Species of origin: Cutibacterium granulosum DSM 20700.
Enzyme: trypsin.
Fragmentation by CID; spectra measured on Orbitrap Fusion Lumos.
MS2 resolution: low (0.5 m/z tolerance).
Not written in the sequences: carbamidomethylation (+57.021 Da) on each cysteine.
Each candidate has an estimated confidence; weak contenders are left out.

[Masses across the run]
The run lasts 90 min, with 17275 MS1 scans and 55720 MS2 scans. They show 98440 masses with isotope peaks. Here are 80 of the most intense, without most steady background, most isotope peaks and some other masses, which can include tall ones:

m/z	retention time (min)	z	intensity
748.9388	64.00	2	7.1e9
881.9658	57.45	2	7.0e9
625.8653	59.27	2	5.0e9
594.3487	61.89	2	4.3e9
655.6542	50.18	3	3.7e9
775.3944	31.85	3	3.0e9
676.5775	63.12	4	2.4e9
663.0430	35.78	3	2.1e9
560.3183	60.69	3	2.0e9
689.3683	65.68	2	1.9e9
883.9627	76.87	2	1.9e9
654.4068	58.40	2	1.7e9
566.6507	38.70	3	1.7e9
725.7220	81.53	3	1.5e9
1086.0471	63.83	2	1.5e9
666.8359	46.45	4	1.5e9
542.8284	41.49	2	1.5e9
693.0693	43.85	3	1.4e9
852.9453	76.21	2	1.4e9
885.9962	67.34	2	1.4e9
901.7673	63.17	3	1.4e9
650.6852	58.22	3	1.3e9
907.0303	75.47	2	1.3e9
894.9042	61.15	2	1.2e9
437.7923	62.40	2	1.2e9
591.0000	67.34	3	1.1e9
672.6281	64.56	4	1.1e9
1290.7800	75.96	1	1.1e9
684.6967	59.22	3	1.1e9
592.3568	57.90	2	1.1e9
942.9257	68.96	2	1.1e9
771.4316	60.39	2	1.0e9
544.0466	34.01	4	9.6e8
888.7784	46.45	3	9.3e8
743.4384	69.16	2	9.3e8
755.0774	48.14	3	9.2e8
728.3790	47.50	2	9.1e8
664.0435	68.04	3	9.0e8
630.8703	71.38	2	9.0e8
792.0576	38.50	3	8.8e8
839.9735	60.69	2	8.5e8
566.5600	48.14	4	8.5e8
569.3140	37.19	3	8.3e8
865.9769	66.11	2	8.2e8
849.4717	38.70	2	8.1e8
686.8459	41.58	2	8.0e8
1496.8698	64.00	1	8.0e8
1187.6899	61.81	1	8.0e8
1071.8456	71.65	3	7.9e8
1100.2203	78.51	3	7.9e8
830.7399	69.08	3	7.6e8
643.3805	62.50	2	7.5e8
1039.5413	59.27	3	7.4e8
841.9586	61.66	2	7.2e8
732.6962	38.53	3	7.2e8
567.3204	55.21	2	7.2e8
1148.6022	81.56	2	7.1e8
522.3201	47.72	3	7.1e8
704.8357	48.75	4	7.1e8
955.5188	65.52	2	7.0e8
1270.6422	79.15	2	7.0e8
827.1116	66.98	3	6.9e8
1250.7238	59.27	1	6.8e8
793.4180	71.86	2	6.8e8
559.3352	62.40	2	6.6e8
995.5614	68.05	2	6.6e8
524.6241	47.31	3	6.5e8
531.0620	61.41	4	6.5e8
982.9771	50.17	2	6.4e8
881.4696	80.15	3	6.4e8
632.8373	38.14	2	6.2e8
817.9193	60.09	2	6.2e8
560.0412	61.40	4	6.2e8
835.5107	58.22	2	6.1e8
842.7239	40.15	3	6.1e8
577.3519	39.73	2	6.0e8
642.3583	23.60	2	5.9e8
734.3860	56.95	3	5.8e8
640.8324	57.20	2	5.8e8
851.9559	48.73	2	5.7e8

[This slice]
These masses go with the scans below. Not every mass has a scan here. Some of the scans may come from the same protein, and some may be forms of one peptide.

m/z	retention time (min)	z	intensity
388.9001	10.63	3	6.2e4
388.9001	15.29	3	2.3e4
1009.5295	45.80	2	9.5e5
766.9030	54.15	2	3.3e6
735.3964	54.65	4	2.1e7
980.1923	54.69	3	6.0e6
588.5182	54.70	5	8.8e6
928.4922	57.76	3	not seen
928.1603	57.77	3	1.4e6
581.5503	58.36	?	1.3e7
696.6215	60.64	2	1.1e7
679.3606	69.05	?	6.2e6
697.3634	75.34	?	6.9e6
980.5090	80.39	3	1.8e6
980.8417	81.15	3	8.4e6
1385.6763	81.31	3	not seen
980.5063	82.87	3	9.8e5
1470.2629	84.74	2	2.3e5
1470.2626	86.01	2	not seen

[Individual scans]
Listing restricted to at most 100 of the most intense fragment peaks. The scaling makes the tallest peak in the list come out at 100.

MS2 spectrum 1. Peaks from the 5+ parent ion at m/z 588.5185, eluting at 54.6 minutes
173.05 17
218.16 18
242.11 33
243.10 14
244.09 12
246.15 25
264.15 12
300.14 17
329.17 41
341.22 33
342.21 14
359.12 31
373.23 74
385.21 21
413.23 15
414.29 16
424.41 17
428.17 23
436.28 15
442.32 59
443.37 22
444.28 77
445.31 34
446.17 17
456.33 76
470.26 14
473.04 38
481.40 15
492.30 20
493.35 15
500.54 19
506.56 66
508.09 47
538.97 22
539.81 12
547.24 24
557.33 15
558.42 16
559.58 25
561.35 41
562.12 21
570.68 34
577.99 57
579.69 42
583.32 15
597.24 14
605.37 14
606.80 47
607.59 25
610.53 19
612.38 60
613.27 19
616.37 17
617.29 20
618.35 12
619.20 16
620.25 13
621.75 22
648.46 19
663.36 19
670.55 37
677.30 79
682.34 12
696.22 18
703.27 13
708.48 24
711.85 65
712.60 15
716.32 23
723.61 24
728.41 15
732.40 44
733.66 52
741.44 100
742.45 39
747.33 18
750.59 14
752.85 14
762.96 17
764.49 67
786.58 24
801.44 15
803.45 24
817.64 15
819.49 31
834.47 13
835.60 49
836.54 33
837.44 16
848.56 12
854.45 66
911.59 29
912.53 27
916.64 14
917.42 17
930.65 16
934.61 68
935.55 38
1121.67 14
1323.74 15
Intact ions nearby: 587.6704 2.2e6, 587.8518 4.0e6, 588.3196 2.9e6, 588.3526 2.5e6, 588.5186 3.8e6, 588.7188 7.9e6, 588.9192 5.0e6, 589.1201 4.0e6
Fragment ions:
610.53: y10^2
708.48: y12^2
577.99: y15^3
606.80: y16^3
733.66: y20^3
329.17: b4
442.32: b5
612.38: b7
741.44: b8
854.45: b9
911.59: b10
1121.67: b12
1323.74: b14
711.85: b15^2
173.05: a2
414.29: a5
443.37: b5 isotope
613.27: b7 isotope
742.45: b8 isotope
What it could be: {"SLGAIGLEIGPISDVTPVPHN[Deamidated]GCRPPKR": 0.80}
Source protein: Small ribosomal subunit protein uS11 (rpsK, U1G9K7), if the peptide is right

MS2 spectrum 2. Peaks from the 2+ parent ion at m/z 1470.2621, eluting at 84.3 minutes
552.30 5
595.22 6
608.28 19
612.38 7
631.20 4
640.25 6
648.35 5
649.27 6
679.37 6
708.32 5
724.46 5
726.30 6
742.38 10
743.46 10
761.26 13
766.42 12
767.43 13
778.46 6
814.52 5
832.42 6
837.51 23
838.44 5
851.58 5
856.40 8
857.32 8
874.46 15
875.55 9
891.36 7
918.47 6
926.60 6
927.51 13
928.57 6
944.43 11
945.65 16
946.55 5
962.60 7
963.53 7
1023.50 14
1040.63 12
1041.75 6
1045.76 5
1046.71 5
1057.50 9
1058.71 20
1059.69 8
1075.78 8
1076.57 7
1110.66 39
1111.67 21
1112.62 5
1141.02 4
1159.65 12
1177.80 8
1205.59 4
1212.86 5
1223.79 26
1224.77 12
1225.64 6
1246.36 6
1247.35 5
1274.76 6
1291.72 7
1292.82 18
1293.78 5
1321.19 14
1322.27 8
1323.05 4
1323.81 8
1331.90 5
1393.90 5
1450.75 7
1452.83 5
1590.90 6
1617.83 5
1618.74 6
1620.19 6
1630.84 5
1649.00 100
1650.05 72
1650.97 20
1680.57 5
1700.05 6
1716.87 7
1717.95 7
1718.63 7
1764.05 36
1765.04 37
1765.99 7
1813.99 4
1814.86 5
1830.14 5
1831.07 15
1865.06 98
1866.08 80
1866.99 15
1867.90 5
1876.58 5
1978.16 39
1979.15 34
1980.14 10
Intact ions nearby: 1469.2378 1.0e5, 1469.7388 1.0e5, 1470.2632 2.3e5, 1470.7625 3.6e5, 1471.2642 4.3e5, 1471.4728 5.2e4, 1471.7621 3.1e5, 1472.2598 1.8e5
Fragment ions:
608.28: y6
679.37: y7
766.42: y8
837.51: y9
1023.50: y10
1110.66: y11
1223.79: y12
1393.90: y14
1649.00: y17
1764.05: y18
1865.06: y19
1978.16: y20
778.46: b7
962.60: b9
1075.78: b10
1291.72: b12
1617.83: b16
1716.87: b17
1830.14: b18
648.35: b6-NH3
874.46: b8-NH3
945.65: b9-NH3
1058.71: b10-NH3
1159.65: b11-NH3
1274.76: b12-NH3
1700.05: b17-NH3
838.44: y9 isotope
875.55: b8-NH3 isotope
946.55: b9-NH3 isotope
1059.69: b10-NH3 isotope
1111.67: y11 isotope
1224.77: y12 isotope
1650.05: y17 isotope
1717.95: b17 isotope
1765.04: y18 isotope
1866.08: y19 isotope
1979.15: y20 isotope
What it could be: {"STFNNTIIAITDPTGAVISWASAGTVGFK": 0.99}
Source protein: Small ribosomal subunit protein uS11 (rpsK, U1G9K7)

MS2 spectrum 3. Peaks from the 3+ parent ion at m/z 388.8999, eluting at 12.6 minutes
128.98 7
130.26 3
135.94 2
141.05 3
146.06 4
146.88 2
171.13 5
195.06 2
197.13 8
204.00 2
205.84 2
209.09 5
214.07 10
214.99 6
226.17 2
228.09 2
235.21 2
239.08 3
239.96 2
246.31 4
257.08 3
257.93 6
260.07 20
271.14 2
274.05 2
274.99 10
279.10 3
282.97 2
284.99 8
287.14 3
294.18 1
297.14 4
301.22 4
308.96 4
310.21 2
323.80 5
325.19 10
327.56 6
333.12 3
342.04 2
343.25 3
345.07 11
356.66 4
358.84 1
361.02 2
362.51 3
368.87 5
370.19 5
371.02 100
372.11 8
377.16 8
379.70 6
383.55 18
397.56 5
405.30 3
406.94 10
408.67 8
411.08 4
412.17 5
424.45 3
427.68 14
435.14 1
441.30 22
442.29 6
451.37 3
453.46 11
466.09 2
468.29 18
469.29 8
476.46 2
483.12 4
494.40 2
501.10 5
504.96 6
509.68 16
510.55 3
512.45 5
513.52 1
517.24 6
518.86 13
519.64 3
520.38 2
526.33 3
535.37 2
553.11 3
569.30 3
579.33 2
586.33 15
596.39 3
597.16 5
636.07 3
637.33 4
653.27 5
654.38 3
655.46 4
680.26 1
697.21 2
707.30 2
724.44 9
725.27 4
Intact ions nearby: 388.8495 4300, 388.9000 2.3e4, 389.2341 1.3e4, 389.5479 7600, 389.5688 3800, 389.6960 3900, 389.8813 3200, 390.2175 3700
Fragment ions:
260.07: y2
468.29: y4
596.39: y5
724.44: y7
518.86: y10^2
441.30: b4
569.30: b6
453.46: b9^2
509.68: b10^2
325.19: b3-NH3
442.29: b4 isotope
469.29: y4 isotope
725.27: y7 isotope
What it could be: {"KNVVAGQAHIK": 0.99}
Source protein: Small ribosomal subunit protein uS11 (rpsK, U1G9K7)

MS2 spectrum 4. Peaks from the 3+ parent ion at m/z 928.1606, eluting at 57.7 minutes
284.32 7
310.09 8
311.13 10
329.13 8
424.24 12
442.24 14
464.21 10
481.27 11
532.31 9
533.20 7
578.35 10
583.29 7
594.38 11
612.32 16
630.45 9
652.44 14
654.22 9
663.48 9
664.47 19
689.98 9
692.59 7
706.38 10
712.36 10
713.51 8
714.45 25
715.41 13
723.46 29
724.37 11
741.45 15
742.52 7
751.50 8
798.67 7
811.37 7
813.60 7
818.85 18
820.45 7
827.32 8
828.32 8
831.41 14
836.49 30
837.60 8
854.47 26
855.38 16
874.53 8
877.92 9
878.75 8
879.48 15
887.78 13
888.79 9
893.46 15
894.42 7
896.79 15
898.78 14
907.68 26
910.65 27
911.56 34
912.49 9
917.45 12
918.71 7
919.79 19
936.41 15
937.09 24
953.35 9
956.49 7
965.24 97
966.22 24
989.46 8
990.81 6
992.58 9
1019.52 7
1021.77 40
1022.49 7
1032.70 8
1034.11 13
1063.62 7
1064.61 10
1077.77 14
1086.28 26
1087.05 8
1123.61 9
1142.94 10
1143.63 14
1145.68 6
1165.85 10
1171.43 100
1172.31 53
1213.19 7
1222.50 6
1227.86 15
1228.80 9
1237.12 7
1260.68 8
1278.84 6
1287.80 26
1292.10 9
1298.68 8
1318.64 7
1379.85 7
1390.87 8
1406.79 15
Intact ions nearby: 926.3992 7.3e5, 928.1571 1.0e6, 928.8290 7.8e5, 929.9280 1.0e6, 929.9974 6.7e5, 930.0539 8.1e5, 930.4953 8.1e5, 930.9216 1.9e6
Fragment ions:
714.45: y6
532.31: y9^2
630.45: y11^2
831.41: y15^2
936.41: y17^2
965.24: y18^2
1021.77: y19^2
1086.28: y20^2
1171.43: y22^2
1227.86: y23^2
329.13: b4
442.24: b5
612.32: b7
741.45: b8
854.47: b9
911.56: b10
712.36: b15^2
1143.63: b23^2
1318.64: b26^2
811.37: y7-H2O
311.13: b4-H2O
424.24: b5-H2O
481.27: b6-H2O
594.38: b7-H2O
836.49: b9-H2O
715.41: y6 isotope
742.52: b8 isotope
837.60: b9-H2O isotope
855.38: b9 isotope
912.49: b10 isotope
What it could be: {"SLGAIGLEIGPISDVTPVPHN[Deamidated]GCRPPK": 0.85}
Source protein: Small ribosomal subunit protein uS11 (rpsK, U1G9K7)

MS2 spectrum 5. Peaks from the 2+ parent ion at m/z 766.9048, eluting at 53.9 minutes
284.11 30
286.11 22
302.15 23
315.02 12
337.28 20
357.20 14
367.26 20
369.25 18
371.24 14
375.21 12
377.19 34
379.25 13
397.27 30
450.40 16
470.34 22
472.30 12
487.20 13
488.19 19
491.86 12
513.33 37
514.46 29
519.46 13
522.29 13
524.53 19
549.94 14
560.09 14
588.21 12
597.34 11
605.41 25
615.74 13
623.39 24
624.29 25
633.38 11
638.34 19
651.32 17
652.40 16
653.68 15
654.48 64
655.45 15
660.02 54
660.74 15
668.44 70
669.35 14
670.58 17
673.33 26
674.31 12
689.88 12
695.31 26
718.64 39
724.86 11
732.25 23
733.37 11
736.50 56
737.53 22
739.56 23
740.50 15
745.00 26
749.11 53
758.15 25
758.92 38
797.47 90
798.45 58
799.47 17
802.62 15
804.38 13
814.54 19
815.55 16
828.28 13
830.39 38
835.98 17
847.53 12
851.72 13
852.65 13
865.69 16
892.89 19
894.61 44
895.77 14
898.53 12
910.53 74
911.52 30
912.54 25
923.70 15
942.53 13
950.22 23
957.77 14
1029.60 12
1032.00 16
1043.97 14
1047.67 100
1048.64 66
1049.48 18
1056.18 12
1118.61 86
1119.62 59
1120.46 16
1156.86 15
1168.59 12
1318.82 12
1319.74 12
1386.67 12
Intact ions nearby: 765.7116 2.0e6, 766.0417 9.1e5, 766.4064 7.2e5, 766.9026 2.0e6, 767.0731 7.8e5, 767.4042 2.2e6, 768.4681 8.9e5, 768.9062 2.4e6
Fragment ions:
377.19: y3
1318.82: y11
660.02: y11^2
668.44: b6
1386.67: b12
472.30: y4-H2O
284.11: a3
371.24: a4
758.15: prec-H2O^2
669.35: b6 isotope
1319.74: y11 isotope
What it could be: {"ITPSRIDEMITEK": 0.45}
Source protein: RNA pseudouridylate synthase (H641_03048, U1GKV9), if the peptide is right

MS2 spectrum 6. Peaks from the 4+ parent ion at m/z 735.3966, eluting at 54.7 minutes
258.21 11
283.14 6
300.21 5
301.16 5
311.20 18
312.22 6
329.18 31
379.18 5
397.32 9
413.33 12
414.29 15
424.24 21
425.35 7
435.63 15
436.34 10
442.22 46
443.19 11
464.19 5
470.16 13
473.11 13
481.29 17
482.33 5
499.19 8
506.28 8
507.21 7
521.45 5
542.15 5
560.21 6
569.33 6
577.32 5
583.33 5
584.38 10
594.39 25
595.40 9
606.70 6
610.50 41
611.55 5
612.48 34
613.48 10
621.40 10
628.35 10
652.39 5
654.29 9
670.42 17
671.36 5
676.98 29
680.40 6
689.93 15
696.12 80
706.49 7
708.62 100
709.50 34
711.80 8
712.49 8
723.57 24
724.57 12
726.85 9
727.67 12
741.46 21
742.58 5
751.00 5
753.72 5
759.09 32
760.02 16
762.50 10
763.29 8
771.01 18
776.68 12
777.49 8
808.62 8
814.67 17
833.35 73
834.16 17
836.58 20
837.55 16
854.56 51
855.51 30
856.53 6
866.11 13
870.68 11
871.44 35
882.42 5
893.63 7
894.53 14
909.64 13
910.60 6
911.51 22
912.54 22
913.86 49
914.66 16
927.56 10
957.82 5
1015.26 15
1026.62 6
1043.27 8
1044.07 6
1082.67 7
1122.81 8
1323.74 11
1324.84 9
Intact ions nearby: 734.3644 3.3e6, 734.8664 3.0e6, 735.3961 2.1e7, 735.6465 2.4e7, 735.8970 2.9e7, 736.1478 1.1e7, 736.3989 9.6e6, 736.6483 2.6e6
Compared with scan 4, this peptide measures about 156.10 Da heavier. Recurring here: that scan's b4, b5, b7, b8, b9 and b10. Moved by the same mass, divided by the ion's charge: scan 4's y9^2 to 610.50 (y10^2 here), y11^2 to 708.62 (y12^2 here), y15^2 to 909.64 (y16^2 here), y18^2 to 1043.27 (y19^2 here).
Fragment ions:
610.50: y10^2
708.62: y12^2
759.09: y13^2
808.62: y14^2
866.11: y15^2
909.64: y16^2
676.98: y18^3
1043.27: y19^2
696.12: y19^3
776.68: y21^3
833.35: y23^3
913.86: y26^3
258.21: b3
329.18: b4
442.22: b5
499.19: b6
612.48: b7
741.46: b8
854.56: b9
911.51: b10
1323.74: b14
762.50: b16^2
311.20: b4-H2O
424.24: b5-H2O
481.29: b6-H2O
594.39: b7-H2O
836.58: b9-H2O
414.29: a5
584.38: a7
894.53: y25^3 or b10-NH3
425.35: b5-H2O isotope
443.19: b5 isotope
482.33: b6-H2O isotope
595.40: b7-H2O isotope
613.48: b7 isotope
742.58: b8 isotope
855.51: b9 isotope
1324.84: b14 isotope
What it could be: {"SLGAIGLEIGPISDVTPVPHN[Deamidated]GCRPPKR": 0.55, "SLGAIGLEIGPISDVTPVPHNGCR[Deamidated]PPKR": 0.35}
Source protein: Small ribosomal subunit protein uS11 (rpsK, U1G9K7)

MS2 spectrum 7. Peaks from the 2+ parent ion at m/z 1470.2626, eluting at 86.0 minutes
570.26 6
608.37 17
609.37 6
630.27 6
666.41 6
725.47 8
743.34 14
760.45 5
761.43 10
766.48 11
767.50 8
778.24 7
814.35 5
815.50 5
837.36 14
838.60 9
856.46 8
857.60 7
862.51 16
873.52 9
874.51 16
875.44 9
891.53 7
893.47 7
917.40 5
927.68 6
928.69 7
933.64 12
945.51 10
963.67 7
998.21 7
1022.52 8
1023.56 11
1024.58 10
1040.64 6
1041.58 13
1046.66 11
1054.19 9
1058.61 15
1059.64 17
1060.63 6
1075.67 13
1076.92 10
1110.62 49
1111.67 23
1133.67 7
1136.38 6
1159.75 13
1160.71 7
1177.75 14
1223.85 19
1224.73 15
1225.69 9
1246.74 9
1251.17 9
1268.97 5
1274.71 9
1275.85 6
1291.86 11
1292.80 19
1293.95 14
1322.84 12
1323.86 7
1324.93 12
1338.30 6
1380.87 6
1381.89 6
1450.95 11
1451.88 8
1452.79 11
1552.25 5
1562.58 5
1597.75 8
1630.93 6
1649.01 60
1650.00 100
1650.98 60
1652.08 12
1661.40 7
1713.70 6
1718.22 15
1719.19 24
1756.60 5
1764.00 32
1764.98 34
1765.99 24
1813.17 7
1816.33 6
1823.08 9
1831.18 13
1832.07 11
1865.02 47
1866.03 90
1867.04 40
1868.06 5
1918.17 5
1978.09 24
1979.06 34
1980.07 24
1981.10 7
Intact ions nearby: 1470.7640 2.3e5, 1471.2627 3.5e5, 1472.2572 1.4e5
Same precursor as scan 2, but 2 min later. Shared peaks include that scan's y8, y10, y11, y12, y17, y18, y19 and y20.
Fragment ions:
608.37: y6
766.48: y8
1023.56: y10
1110.62: y11
1223.85: y12
1322.84: y13
1450.95: y15
1649.01: y17
1764.00: y18
1865.02: y19
1978.09: y20
891.53: b8
1075.67: b10
1291.86: b12
1630.93: y17-H2O
760.45: b7-H2O
761.43: b7-NH3
873.52: b8-H2O
874.51: b8-NH3
945.51: b9-NH3
1058.61: b10-NH3
1159.75: b11-NH3
1274.71: b12-NH3
609.37: y6 isotope
875.44: b8-NH3 isotope
1111.67: y11 isotope
1160.71: b11-NH3 isotope
1224.73: y12 isotope
1275.85: b12-NH3 isotope
1323.86: y13 isotope
1451.88: y15 isotope
1764.98: y18 isotope
1979.06: y20 isotope
What it could be: {"STFNNTIIAITDPTGAVISWASAGTVGFK": 0.99}
Source protein: Small ribosomal subunit protein uS11 (rpsK, U1G9K7)

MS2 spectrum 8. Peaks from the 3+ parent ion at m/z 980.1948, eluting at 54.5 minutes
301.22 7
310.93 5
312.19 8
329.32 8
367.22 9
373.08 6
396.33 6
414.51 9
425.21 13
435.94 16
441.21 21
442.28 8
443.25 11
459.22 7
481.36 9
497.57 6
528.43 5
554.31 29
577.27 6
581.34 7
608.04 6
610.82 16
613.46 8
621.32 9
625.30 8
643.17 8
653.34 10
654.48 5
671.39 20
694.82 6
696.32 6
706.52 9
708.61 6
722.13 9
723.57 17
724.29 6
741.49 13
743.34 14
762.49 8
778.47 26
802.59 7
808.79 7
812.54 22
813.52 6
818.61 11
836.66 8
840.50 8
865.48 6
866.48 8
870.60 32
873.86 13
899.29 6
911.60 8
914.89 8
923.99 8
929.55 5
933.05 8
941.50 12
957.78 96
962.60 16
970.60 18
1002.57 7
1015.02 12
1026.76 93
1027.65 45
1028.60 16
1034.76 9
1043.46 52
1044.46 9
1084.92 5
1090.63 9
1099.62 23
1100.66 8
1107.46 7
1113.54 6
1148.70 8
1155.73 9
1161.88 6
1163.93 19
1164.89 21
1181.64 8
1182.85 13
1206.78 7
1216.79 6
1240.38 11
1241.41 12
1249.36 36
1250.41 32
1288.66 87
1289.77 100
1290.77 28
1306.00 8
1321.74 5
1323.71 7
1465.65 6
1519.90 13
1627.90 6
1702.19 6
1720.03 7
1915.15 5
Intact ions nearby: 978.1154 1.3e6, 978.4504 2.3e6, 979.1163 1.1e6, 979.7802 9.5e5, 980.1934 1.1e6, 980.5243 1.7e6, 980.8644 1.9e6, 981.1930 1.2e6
Against scan 4, the neutral mass is about 156.10 Da heavier. The peaks in common include that scan's b4, b8 and b10. Shifted by that mass, divided by the ion's charge: scan 4's y6 to 870.60 (y7 here), y11^2 to 708.61 (y12^2 here), y18^2 to 1043.46 (y19^2 here), y19^2 to 1099.62 (y20^2 here), y20^2 to 1163.93 (y21^2 here).
Fragment ions:
653.34: y5
870.60: y7
435.94: y7^2
708.61: y12^2
1015.02: y18^2
1043.46: y19^2
1099.62: y20^2
1163.93: y21^2
1249.36: y23^2
329.32: b4
741.49: b8
911.60: b10
1323.71: b14
762.49: b16^2
1720.03: b18
1090.63: y20-H2O^2
1240.38: y23-H2O^2
481.36: b6-H2O
301.22: a4
654.48: y5 isotope
What it could be: {"SLGAIGLEIGPISDVTPVPHN[Deamidated]GCRPPKR": 0.90}
Source protein: Small ribosomal subunit protein uS11 (rpsK, U1G9K7)

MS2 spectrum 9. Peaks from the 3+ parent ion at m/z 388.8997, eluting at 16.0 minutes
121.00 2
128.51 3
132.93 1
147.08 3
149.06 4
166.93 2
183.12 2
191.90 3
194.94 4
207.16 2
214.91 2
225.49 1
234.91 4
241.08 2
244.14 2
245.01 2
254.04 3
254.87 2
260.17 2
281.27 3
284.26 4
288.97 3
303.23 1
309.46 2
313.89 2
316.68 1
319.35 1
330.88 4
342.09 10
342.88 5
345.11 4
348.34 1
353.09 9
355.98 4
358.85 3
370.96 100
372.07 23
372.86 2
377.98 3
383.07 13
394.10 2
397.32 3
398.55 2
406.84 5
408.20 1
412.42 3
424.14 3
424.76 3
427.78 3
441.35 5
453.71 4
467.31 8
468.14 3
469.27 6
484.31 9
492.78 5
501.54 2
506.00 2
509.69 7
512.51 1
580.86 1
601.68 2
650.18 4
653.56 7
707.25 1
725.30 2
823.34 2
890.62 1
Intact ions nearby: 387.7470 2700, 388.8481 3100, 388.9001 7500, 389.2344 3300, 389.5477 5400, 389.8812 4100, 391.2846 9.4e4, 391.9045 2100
Fragment ions:
147.08: y1
260.17: y2
397.32: y3
653.56: y6
412.42: y8^2
342.09: b3
441.35: b4
484.31: a5
383.07: prec-H2O^3
What it could be: {"KNVVAGQAHIK": 0.98}
Source protein: Small ribosomal subunit protein uS11 (rpsK, U1G9K7)

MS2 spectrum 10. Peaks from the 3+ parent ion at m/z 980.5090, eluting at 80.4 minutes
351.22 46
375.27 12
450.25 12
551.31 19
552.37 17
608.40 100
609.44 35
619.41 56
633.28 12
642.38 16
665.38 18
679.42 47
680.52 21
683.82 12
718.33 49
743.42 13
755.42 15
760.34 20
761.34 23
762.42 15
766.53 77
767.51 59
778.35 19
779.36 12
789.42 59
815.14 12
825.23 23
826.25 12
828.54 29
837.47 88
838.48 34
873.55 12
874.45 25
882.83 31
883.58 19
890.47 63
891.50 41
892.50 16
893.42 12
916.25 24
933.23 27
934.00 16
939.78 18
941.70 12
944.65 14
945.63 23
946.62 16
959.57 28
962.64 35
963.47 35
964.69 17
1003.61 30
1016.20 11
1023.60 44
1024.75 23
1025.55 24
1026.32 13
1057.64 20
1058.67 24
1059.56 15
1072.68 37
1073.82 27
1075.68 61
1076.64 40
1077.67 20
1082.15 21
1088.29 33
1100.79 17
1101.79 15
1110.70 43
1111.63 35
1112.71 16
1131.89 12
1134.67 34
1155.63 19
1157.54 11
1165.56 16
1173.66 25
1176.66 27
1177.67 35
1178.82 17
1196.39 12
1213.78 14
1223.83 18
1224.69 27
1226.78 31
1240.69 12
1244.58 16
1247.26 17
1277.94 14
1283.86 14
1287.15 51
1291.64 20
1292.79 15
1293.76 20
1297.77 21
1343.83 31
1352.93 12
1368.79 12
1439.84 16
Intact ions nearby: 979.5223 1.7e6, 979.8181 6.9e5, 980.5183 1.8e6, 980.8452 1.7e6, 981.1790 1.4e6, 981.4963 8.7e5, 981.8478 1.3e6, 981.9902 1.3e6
The same neutral mass as scan 2, in a different charge state, but 4 min earlier. Recurring here: scan 2's b12, y6, y7, y8, y9, y10, y11 and y12.
Fragment ions:
351.22: y3
551.31: y5
608.40: y6
679.42: y7
766.53: y8
837.47: y9
1023.60: y10
1110.70: y11
1223.83: y12
825.23: y17^2
882.83: y18^2
933.23: y19^2
665.38: b6
778.35: b7
962.64: b9
1075.68: b10
1176.66: b11
1291.64: b12
874.45: b8-NH3
1057.64: b10-H2O
450.25: b4 or y4
873.55: b8-H2O or y18-H2O^2
609.44: y6 isotope
680.52: y7 isotope
779.36: b7 isotope
838.48: y9 isotope
1024.75: y10 isotope
1076.64: b10 isotope
1111.63: y11 isotope
1292.79: b12 isotope
What it could be: {"STFNNTIIAITDPTGAVISWASAGTVGFK": 0.99}
Source protein: Small ribosomal subunit protein uS11 (rpsK, U1G9K7)

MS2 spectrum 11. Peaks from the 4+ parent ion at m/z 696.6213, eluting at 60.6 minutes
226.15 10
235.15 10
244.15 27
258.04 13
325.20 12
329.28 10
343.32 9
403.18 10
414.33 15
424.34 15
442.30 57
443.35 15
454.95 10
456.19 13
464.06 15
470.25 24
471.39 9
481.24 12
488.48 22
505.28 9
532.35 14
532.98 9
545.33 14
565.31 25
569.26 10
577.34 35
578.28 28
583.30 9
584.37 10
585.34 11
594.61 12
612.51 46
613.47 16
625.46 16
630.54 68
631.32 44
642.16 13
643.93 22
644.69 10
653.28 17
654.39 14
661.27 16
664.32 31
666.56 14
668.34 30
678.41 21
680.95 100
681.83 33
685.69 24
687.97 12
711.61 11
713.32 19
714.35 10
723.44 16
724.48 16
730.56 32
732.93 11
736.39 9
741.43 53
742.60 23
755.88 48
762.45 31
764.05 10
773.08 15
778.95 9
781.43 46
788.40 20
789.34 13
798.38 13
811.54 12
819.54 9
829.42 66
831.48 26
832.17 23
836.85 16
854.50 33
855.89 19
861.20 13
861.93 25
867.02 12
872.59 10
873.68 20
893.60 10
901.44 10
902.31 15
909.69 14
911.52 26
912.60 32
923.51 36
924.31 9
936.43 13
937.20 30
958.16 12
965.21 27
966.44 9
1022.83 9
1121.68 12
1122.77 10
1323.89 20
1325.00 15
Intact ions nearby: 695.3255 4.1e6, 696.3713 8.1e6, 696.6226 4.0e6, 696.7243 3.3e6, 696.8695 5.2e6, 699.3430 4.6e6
Fragment ions:
244.15: y2
714.35: y6
829.42: y7
966.44: y8
630.54: y11^2
680.95: y12^2
730.56: y13^2
831.48: y15^2
936.43: y17^2
965.21: y18^2
781.43: y22^3
442.30: b5
612.51: b7
741.43: b8
854.50: b9
911.52: b10
1121.68: b12
762.45: b16^2
226.15: y2-H2O
723.44: b8-H2O
414.33: a5
584.37: a7
329.28: b4 or y5^2
443.35: b5 isotope
613.47: b7 isotope
742.60: b8 isotope
1122.77: b12 isotope
What it could be: {"SLGAIGLEIGPISDVTPVPHN[Deamidated]GCRPPK as its M+1 isotope": 0.90}
Source protein: Small ribosomal subunit protein uS11 (rpsK, U1G9K7)

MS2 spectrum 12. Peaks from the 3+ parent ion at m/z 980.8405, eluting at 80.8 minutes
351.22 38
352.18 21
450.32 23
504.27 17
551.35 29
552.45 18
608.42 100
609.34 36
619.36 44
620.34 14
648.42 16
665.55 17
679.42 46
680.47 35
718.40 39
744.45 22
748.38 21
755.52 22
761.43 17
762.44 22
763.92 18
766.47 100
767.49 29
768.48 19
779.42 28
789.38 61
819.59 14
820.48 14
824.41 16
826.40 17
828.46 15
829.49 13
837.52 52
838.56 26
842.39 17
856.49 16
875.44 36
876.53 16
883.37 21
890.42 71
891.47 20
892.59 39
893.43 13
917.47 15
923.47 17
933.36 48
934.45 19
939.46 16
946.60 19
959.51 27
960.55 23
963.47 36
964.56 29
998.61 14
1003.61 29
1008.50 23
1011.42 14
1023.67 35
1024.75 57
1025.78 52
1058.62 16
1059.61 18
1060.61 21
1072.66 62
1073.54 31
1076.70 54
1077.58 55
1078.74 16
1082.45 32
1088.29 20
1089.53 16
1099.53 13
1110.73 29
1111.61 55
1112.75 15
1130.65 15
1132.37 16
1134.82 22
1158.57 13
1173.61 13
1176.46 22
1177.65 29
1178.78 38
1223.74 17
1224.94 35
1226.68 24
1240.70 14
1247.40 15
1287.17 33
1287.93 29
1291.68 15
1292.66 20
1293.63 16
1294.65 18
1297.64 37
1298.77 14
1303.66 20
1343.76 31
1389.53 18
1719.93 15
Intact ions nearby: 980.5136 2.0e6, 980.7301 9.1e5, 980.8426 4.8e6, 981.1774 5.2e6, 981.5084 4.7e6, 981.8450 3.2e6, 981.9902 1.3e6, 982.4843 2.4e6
Fragment ions:
351.22: y3
450.32: y4
551.35: y5
608.42: y6
679.42: y7
766.47: y8
837.52: y9
1023.67: y10
1110.73: y11
1223.74: y12
933.36: y19^2
1303.66: y26^2
779.42: b7
892.59: b8
963.47: b9
1076.70: b10
1177.65: b11
1292.66: b12
959.51: b19^2
1088.29: b21^2
748.38: y8-H2O
819.59: y9-H2O
820.48: y9-NH3
648.42: b6-H2O
761.43: b7-H2O
762.44: b7-NH3
946.60: b9-NH3
1058.62: b10-H2O
1059.61: b10-NH3
609.34: y6 isotope
767.49: y8 isotope
838.56: y9 isotope
893.43: b8 isotope
1293.63: b12 isotope
What it could be: {"STFN[Deamidated]NTIIAITDPTGAVISWASAGTVGFK": 0.45, "STFNN[Deamidated]TIIAITDPTGAVISWASAGTVGFK": 0.45}
Source protein: Small ribosomal subunit protein uS11 (rpsK, U1G9K7)

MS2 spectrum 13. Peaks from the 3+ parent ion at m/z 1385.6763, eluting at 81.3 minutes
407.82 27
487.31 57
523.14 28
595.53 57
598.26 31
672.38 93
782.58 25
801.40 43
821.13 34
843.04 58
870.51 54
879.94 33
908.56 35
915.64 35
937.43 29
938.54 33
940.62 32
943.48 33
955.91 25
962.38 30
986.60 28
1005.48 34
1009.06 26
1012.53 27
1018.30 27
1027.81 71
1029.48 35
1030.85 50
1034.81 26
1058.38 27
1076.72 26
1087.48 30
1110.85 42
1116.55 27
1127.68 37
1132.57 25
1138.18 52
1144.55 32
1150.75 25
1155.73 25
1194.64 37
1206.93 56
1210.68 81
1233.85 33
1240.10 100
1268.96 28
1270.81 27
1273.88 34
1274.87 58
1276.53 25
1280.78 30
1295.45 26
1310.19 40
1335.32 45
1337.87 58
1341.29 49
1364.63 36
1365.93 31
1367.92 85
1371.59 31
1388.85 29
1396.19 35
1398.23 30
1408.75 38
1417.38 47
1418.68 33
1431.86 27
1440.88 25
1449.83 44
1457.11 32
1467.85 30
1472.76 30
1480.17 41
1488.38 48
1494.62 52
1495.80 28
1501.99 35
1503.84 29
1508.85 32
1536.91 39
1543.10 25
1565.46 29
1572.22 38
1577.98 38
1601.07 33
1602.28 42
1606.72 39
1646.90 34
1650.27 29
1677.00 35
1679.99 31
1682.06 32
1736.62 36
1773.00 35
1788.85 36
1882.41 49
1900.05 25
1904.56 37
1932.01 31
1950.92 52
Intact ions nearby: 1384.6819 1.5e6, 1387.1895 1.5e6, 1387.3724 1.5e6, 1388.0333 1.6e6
Fragment ions: no assignments
What it could be: no confident match

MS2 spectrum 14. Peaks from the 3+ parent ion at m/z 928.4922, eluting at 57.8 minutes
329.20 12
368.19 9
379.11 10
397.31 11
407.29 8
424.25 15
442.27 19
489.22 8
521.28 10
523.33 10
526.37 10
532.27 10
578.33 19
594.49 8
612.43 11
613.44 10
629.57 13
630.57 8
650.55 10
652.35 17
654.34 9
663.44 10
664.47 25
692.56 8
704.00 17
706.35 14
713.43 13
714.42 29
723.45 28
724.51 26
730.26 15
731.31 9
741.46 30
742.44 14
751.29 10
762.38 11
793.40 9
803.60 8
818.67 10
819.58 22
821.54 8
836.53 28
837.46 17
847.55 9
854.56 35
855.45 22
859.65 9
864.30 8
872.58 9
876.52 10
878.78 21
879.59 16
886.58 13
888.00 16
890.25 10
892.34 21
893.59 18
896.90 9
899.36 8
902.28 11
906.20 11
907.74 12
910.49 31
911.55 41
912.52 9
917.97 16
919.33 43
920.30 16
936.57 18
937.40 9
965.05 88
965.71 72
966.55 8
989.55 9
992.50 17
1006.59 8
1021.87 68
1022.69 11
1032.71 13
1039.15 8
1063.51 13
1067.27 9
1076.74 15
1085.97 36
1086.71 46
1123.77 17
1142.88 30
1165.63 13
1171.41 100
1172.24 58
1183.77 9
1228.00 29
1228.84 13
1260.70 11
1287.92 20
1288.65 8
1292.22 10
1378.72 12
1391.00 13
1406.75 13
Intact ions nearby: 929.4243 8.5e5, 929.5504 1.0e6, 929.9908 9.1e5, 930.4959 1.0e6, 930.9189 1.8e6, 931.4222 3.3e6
Fragment ions:
714.42: y6
1063.51: y9
888.00: y16^2
936.57: y17^2
965.05: y18^2
1021.87: y19^2
1085.97: y20^2
1142.88: y21^2
1171.41: y22^2
329.20: b4
442.27: b5
612.43: b7
741.46: b8
854.56: b9
911.55: b10
424.25: b5-H2O
723.45: b8-H2O
836.53: b9-H2O
713.43: a8
762.38: b16^2 or y21^3
742.44: b8 isotope
837.46: b9-H2O isotope
855.45: b9 isotope
912.52: b10 isotope
What it could be: {"SLGAIGLEIGPISDVTPVPHN[Deamidated]GCRPPK as its M+1 isotope": 0.85}
Source protein: Small ribosomal subunit protein uS11 (rpsK, U1G9K7)

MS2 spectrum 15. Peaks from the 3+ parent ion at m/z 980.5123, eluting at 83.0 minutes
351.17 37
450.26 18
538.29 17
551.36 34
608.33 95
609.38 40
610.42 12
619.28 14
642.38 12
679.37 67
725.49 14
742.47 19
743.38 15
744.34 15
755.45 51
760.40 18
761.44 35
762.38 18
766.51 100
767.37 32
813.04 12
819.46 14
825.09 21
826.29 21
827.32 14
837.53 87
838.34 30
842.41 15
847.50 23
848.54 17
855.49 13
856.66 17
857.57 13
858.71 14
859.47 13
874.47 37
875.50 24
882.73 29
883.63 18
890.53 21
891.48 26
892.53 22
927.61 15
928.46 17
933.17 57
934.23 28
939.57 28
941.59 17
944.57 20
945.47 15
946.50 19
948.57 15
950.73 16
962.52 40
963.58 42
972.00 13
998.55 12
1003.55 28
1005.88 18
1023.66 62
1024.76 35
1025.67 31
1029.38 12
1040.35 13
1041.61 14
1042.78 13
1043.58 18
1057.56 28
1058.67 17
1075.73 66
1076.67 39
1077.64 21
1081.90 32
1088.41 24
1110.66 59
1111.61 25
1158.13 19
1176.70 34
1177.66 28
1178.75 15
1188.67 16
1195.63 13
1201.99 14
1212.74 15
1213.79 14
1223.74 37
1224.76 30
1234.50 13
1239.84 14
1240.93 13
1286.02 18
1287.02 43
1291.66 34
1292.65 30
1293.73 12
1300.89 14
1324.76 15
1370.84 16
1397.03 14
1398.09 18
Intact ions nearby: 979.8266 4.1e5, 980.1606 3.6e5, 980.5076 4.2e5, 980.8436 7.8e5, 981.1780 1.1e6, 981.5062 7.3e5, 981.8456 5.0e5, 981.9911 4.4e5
Same neutral mass as scan 7, at another charge, but 3 min earlier. Recurring here: that scan's b8, b10, b12, y6, y8, y10, y11 and y12.
Fragment ions:
351.17: y3
551.36: y5
608.33: y6
679.37: y7
766.51: y8
837.53: y9
1023.66: y10
1110.66: y11
1223.74: y12
825.09: y17^2
882.73: y18^2
933.17: y19^2
1081.90: y22^2
1188.67: y24^2
891.48: b8
962.52: b9
1075.73: b10
1176.70: b11
1291.66: b12
819.46: y9-H2O
760.40: b7-H2O
761.44: b7-NH3
874.47: b8-NH3
944.57: b9-H2O
450.26: b4 or y4
609.38: y6 isotope
762.38: b7-NH3 isotope
767.37: y8 isotope
838.34: y9 isotope
875.50: b8-NH3 isotope
945.47: b9-H2O isotope
1024.76: y10 isotope
1076.67: b10 isotope
1111.61: y11 isotope
1177.66: b11 isotope
1224.76: y12 isotope
1292.65: b12 isotope
What it could be: {"STFNNTIIAITDPTGAVISWASAGTVGFK": 0.99}
Source protein: Small ribosomal subunit protein uS11 (rpsK, U1G9K7)

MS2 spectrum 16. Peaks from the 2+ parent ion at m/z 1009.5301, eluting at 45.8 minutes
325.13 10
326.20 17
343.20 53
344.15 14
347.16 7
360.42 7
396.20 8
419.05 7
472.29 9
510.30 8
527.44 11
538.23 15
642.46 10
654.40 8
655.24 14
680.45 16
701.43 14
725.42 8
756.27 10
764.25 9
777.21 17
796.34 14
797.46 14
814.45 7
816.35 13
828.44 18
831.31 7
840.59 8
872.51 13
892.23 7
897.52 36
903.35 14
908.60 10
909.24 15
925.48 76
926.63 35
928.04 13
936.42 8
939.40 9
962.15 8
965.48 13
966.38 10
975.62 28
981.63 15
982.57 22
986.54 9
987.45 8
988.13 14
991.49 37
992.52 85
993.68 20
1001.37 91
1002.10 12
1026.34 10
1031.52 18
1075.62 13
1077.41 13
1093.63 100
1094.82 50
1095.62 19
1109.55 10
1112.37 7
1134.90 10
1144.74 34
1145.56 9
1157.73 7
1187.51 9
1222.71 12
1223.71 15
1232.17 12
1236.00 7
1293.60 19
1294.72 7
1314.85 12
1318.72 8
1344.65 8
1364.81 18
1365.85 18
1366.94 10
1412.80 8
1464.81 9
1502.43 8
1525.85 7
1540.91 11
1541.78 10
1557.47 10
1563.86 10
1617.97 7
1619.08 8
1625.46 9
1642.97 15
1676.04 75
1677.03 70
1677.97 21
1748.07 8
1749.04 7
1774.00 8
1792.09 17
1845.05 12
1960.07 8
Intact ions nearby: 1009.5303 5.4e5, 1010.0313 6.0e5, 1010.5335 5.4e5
Fragment ions:
1093.63: y9
1222.71: y10
1293.60: y11
1364.81: y12
1676.04: y15
343.20: b3
654.40: b6
725.42: b7
796.34: b8
925.48: b9
1412.80: b13
1540.91: b14
816.35: y7-NH3
1075.62: y9-H2O
1774.00: y16-NH3
1845.05: y17-NH3
325.13: b3-H2O
326.20: b3-NH3
908.60: b9-NH3
527.44: a5
1157.73: a11
926.63: b9 isotope
1094.82: y9 isotope
1294.72: y11 isotope
1365.85: y12 isotope
1541.78: b14 isotope
1677.03: y15 isotope
What it could be: {"RADLVVAAEPYQVQTMAR": 0.90}
Source protein: protein-tyrosine-phosphatase (H641_02628, U1F163)

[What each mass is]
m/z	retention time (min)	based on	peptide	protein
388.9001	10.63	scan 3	KNVVAGQAHIK	rpsK
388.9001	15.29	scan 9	KNVVAGQAHIK	rpsK
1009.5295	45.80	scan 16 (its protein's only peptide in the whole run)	RADLVVAAEPYQVQTMAR	protein-tyrosine-phosphatase (U1F163) (rests on one peptide)
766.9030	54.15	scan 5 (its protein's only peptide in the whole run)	ITPSRIDEMITEK (only a guess)	RNA pseudouridylate synthase (U1GKV9), if the peptide is right (rests on one peptide)
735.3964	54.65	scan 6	SLGAIGLEIGPISDVTPVPHN[Deamidated]GCRPPKR (site uncertain)	rpsK
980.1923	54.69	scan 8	SLGAIGLEIGPISDVTPVPHN[Deamidated]GCRPPKR	rpsK
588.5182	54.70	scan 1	SLGAIGLEIGPISDVTPVPHN[Deamidated]GCRPPKR (uncertain)	rpsK, if the peptide is right
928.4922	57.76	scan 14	SLGAIGLEIGPISDVTPVPHN[Deamidated]GCRPPK as its M+1 isotope	rpsK
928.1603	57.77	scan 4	SLGAIGLEIGPISDVTPVPHN[Deamidated]GCRPPK	rpsK
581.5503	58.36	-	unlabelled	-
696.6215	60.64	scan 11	SLGAIGLEIGPISDVTPVPHN[Deamidated]GCRPPK as its M+1 isotope	rpsK
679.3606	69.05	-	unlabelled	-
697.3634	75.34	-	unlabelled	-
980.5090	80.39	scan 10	STFNNTIIAITDPTGAVISWASAGTVGFK	rpsK
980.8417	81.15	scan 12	STFN[Deamidated]NTIIAITDPTGAVISWASAGTVGFK (site uncertain)	rpsK
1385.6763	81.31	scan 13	unlabelled	-
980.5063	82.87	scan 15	STFNNTIIAITDPTGAVISWASAGTVGFK	rpsK
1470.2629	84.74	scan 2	STFNNTIIAITDPTGAVISWASAGTVGFK	rpsK
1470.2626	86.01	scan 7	STFNNTIIAITDPTGAVISWASAGTVGFK	rpsK

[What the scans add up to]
- Scans 2, 3, 4, 6, 7, 8, 9, 10, 11, 12, 14 and 15: 4 peptides of Small ribosomal subunit protein uS11 (rpsK, U1G9K7). These scans cover residues 19-58 and 104-131 of its 134 residues. Scan 1 may belong here too.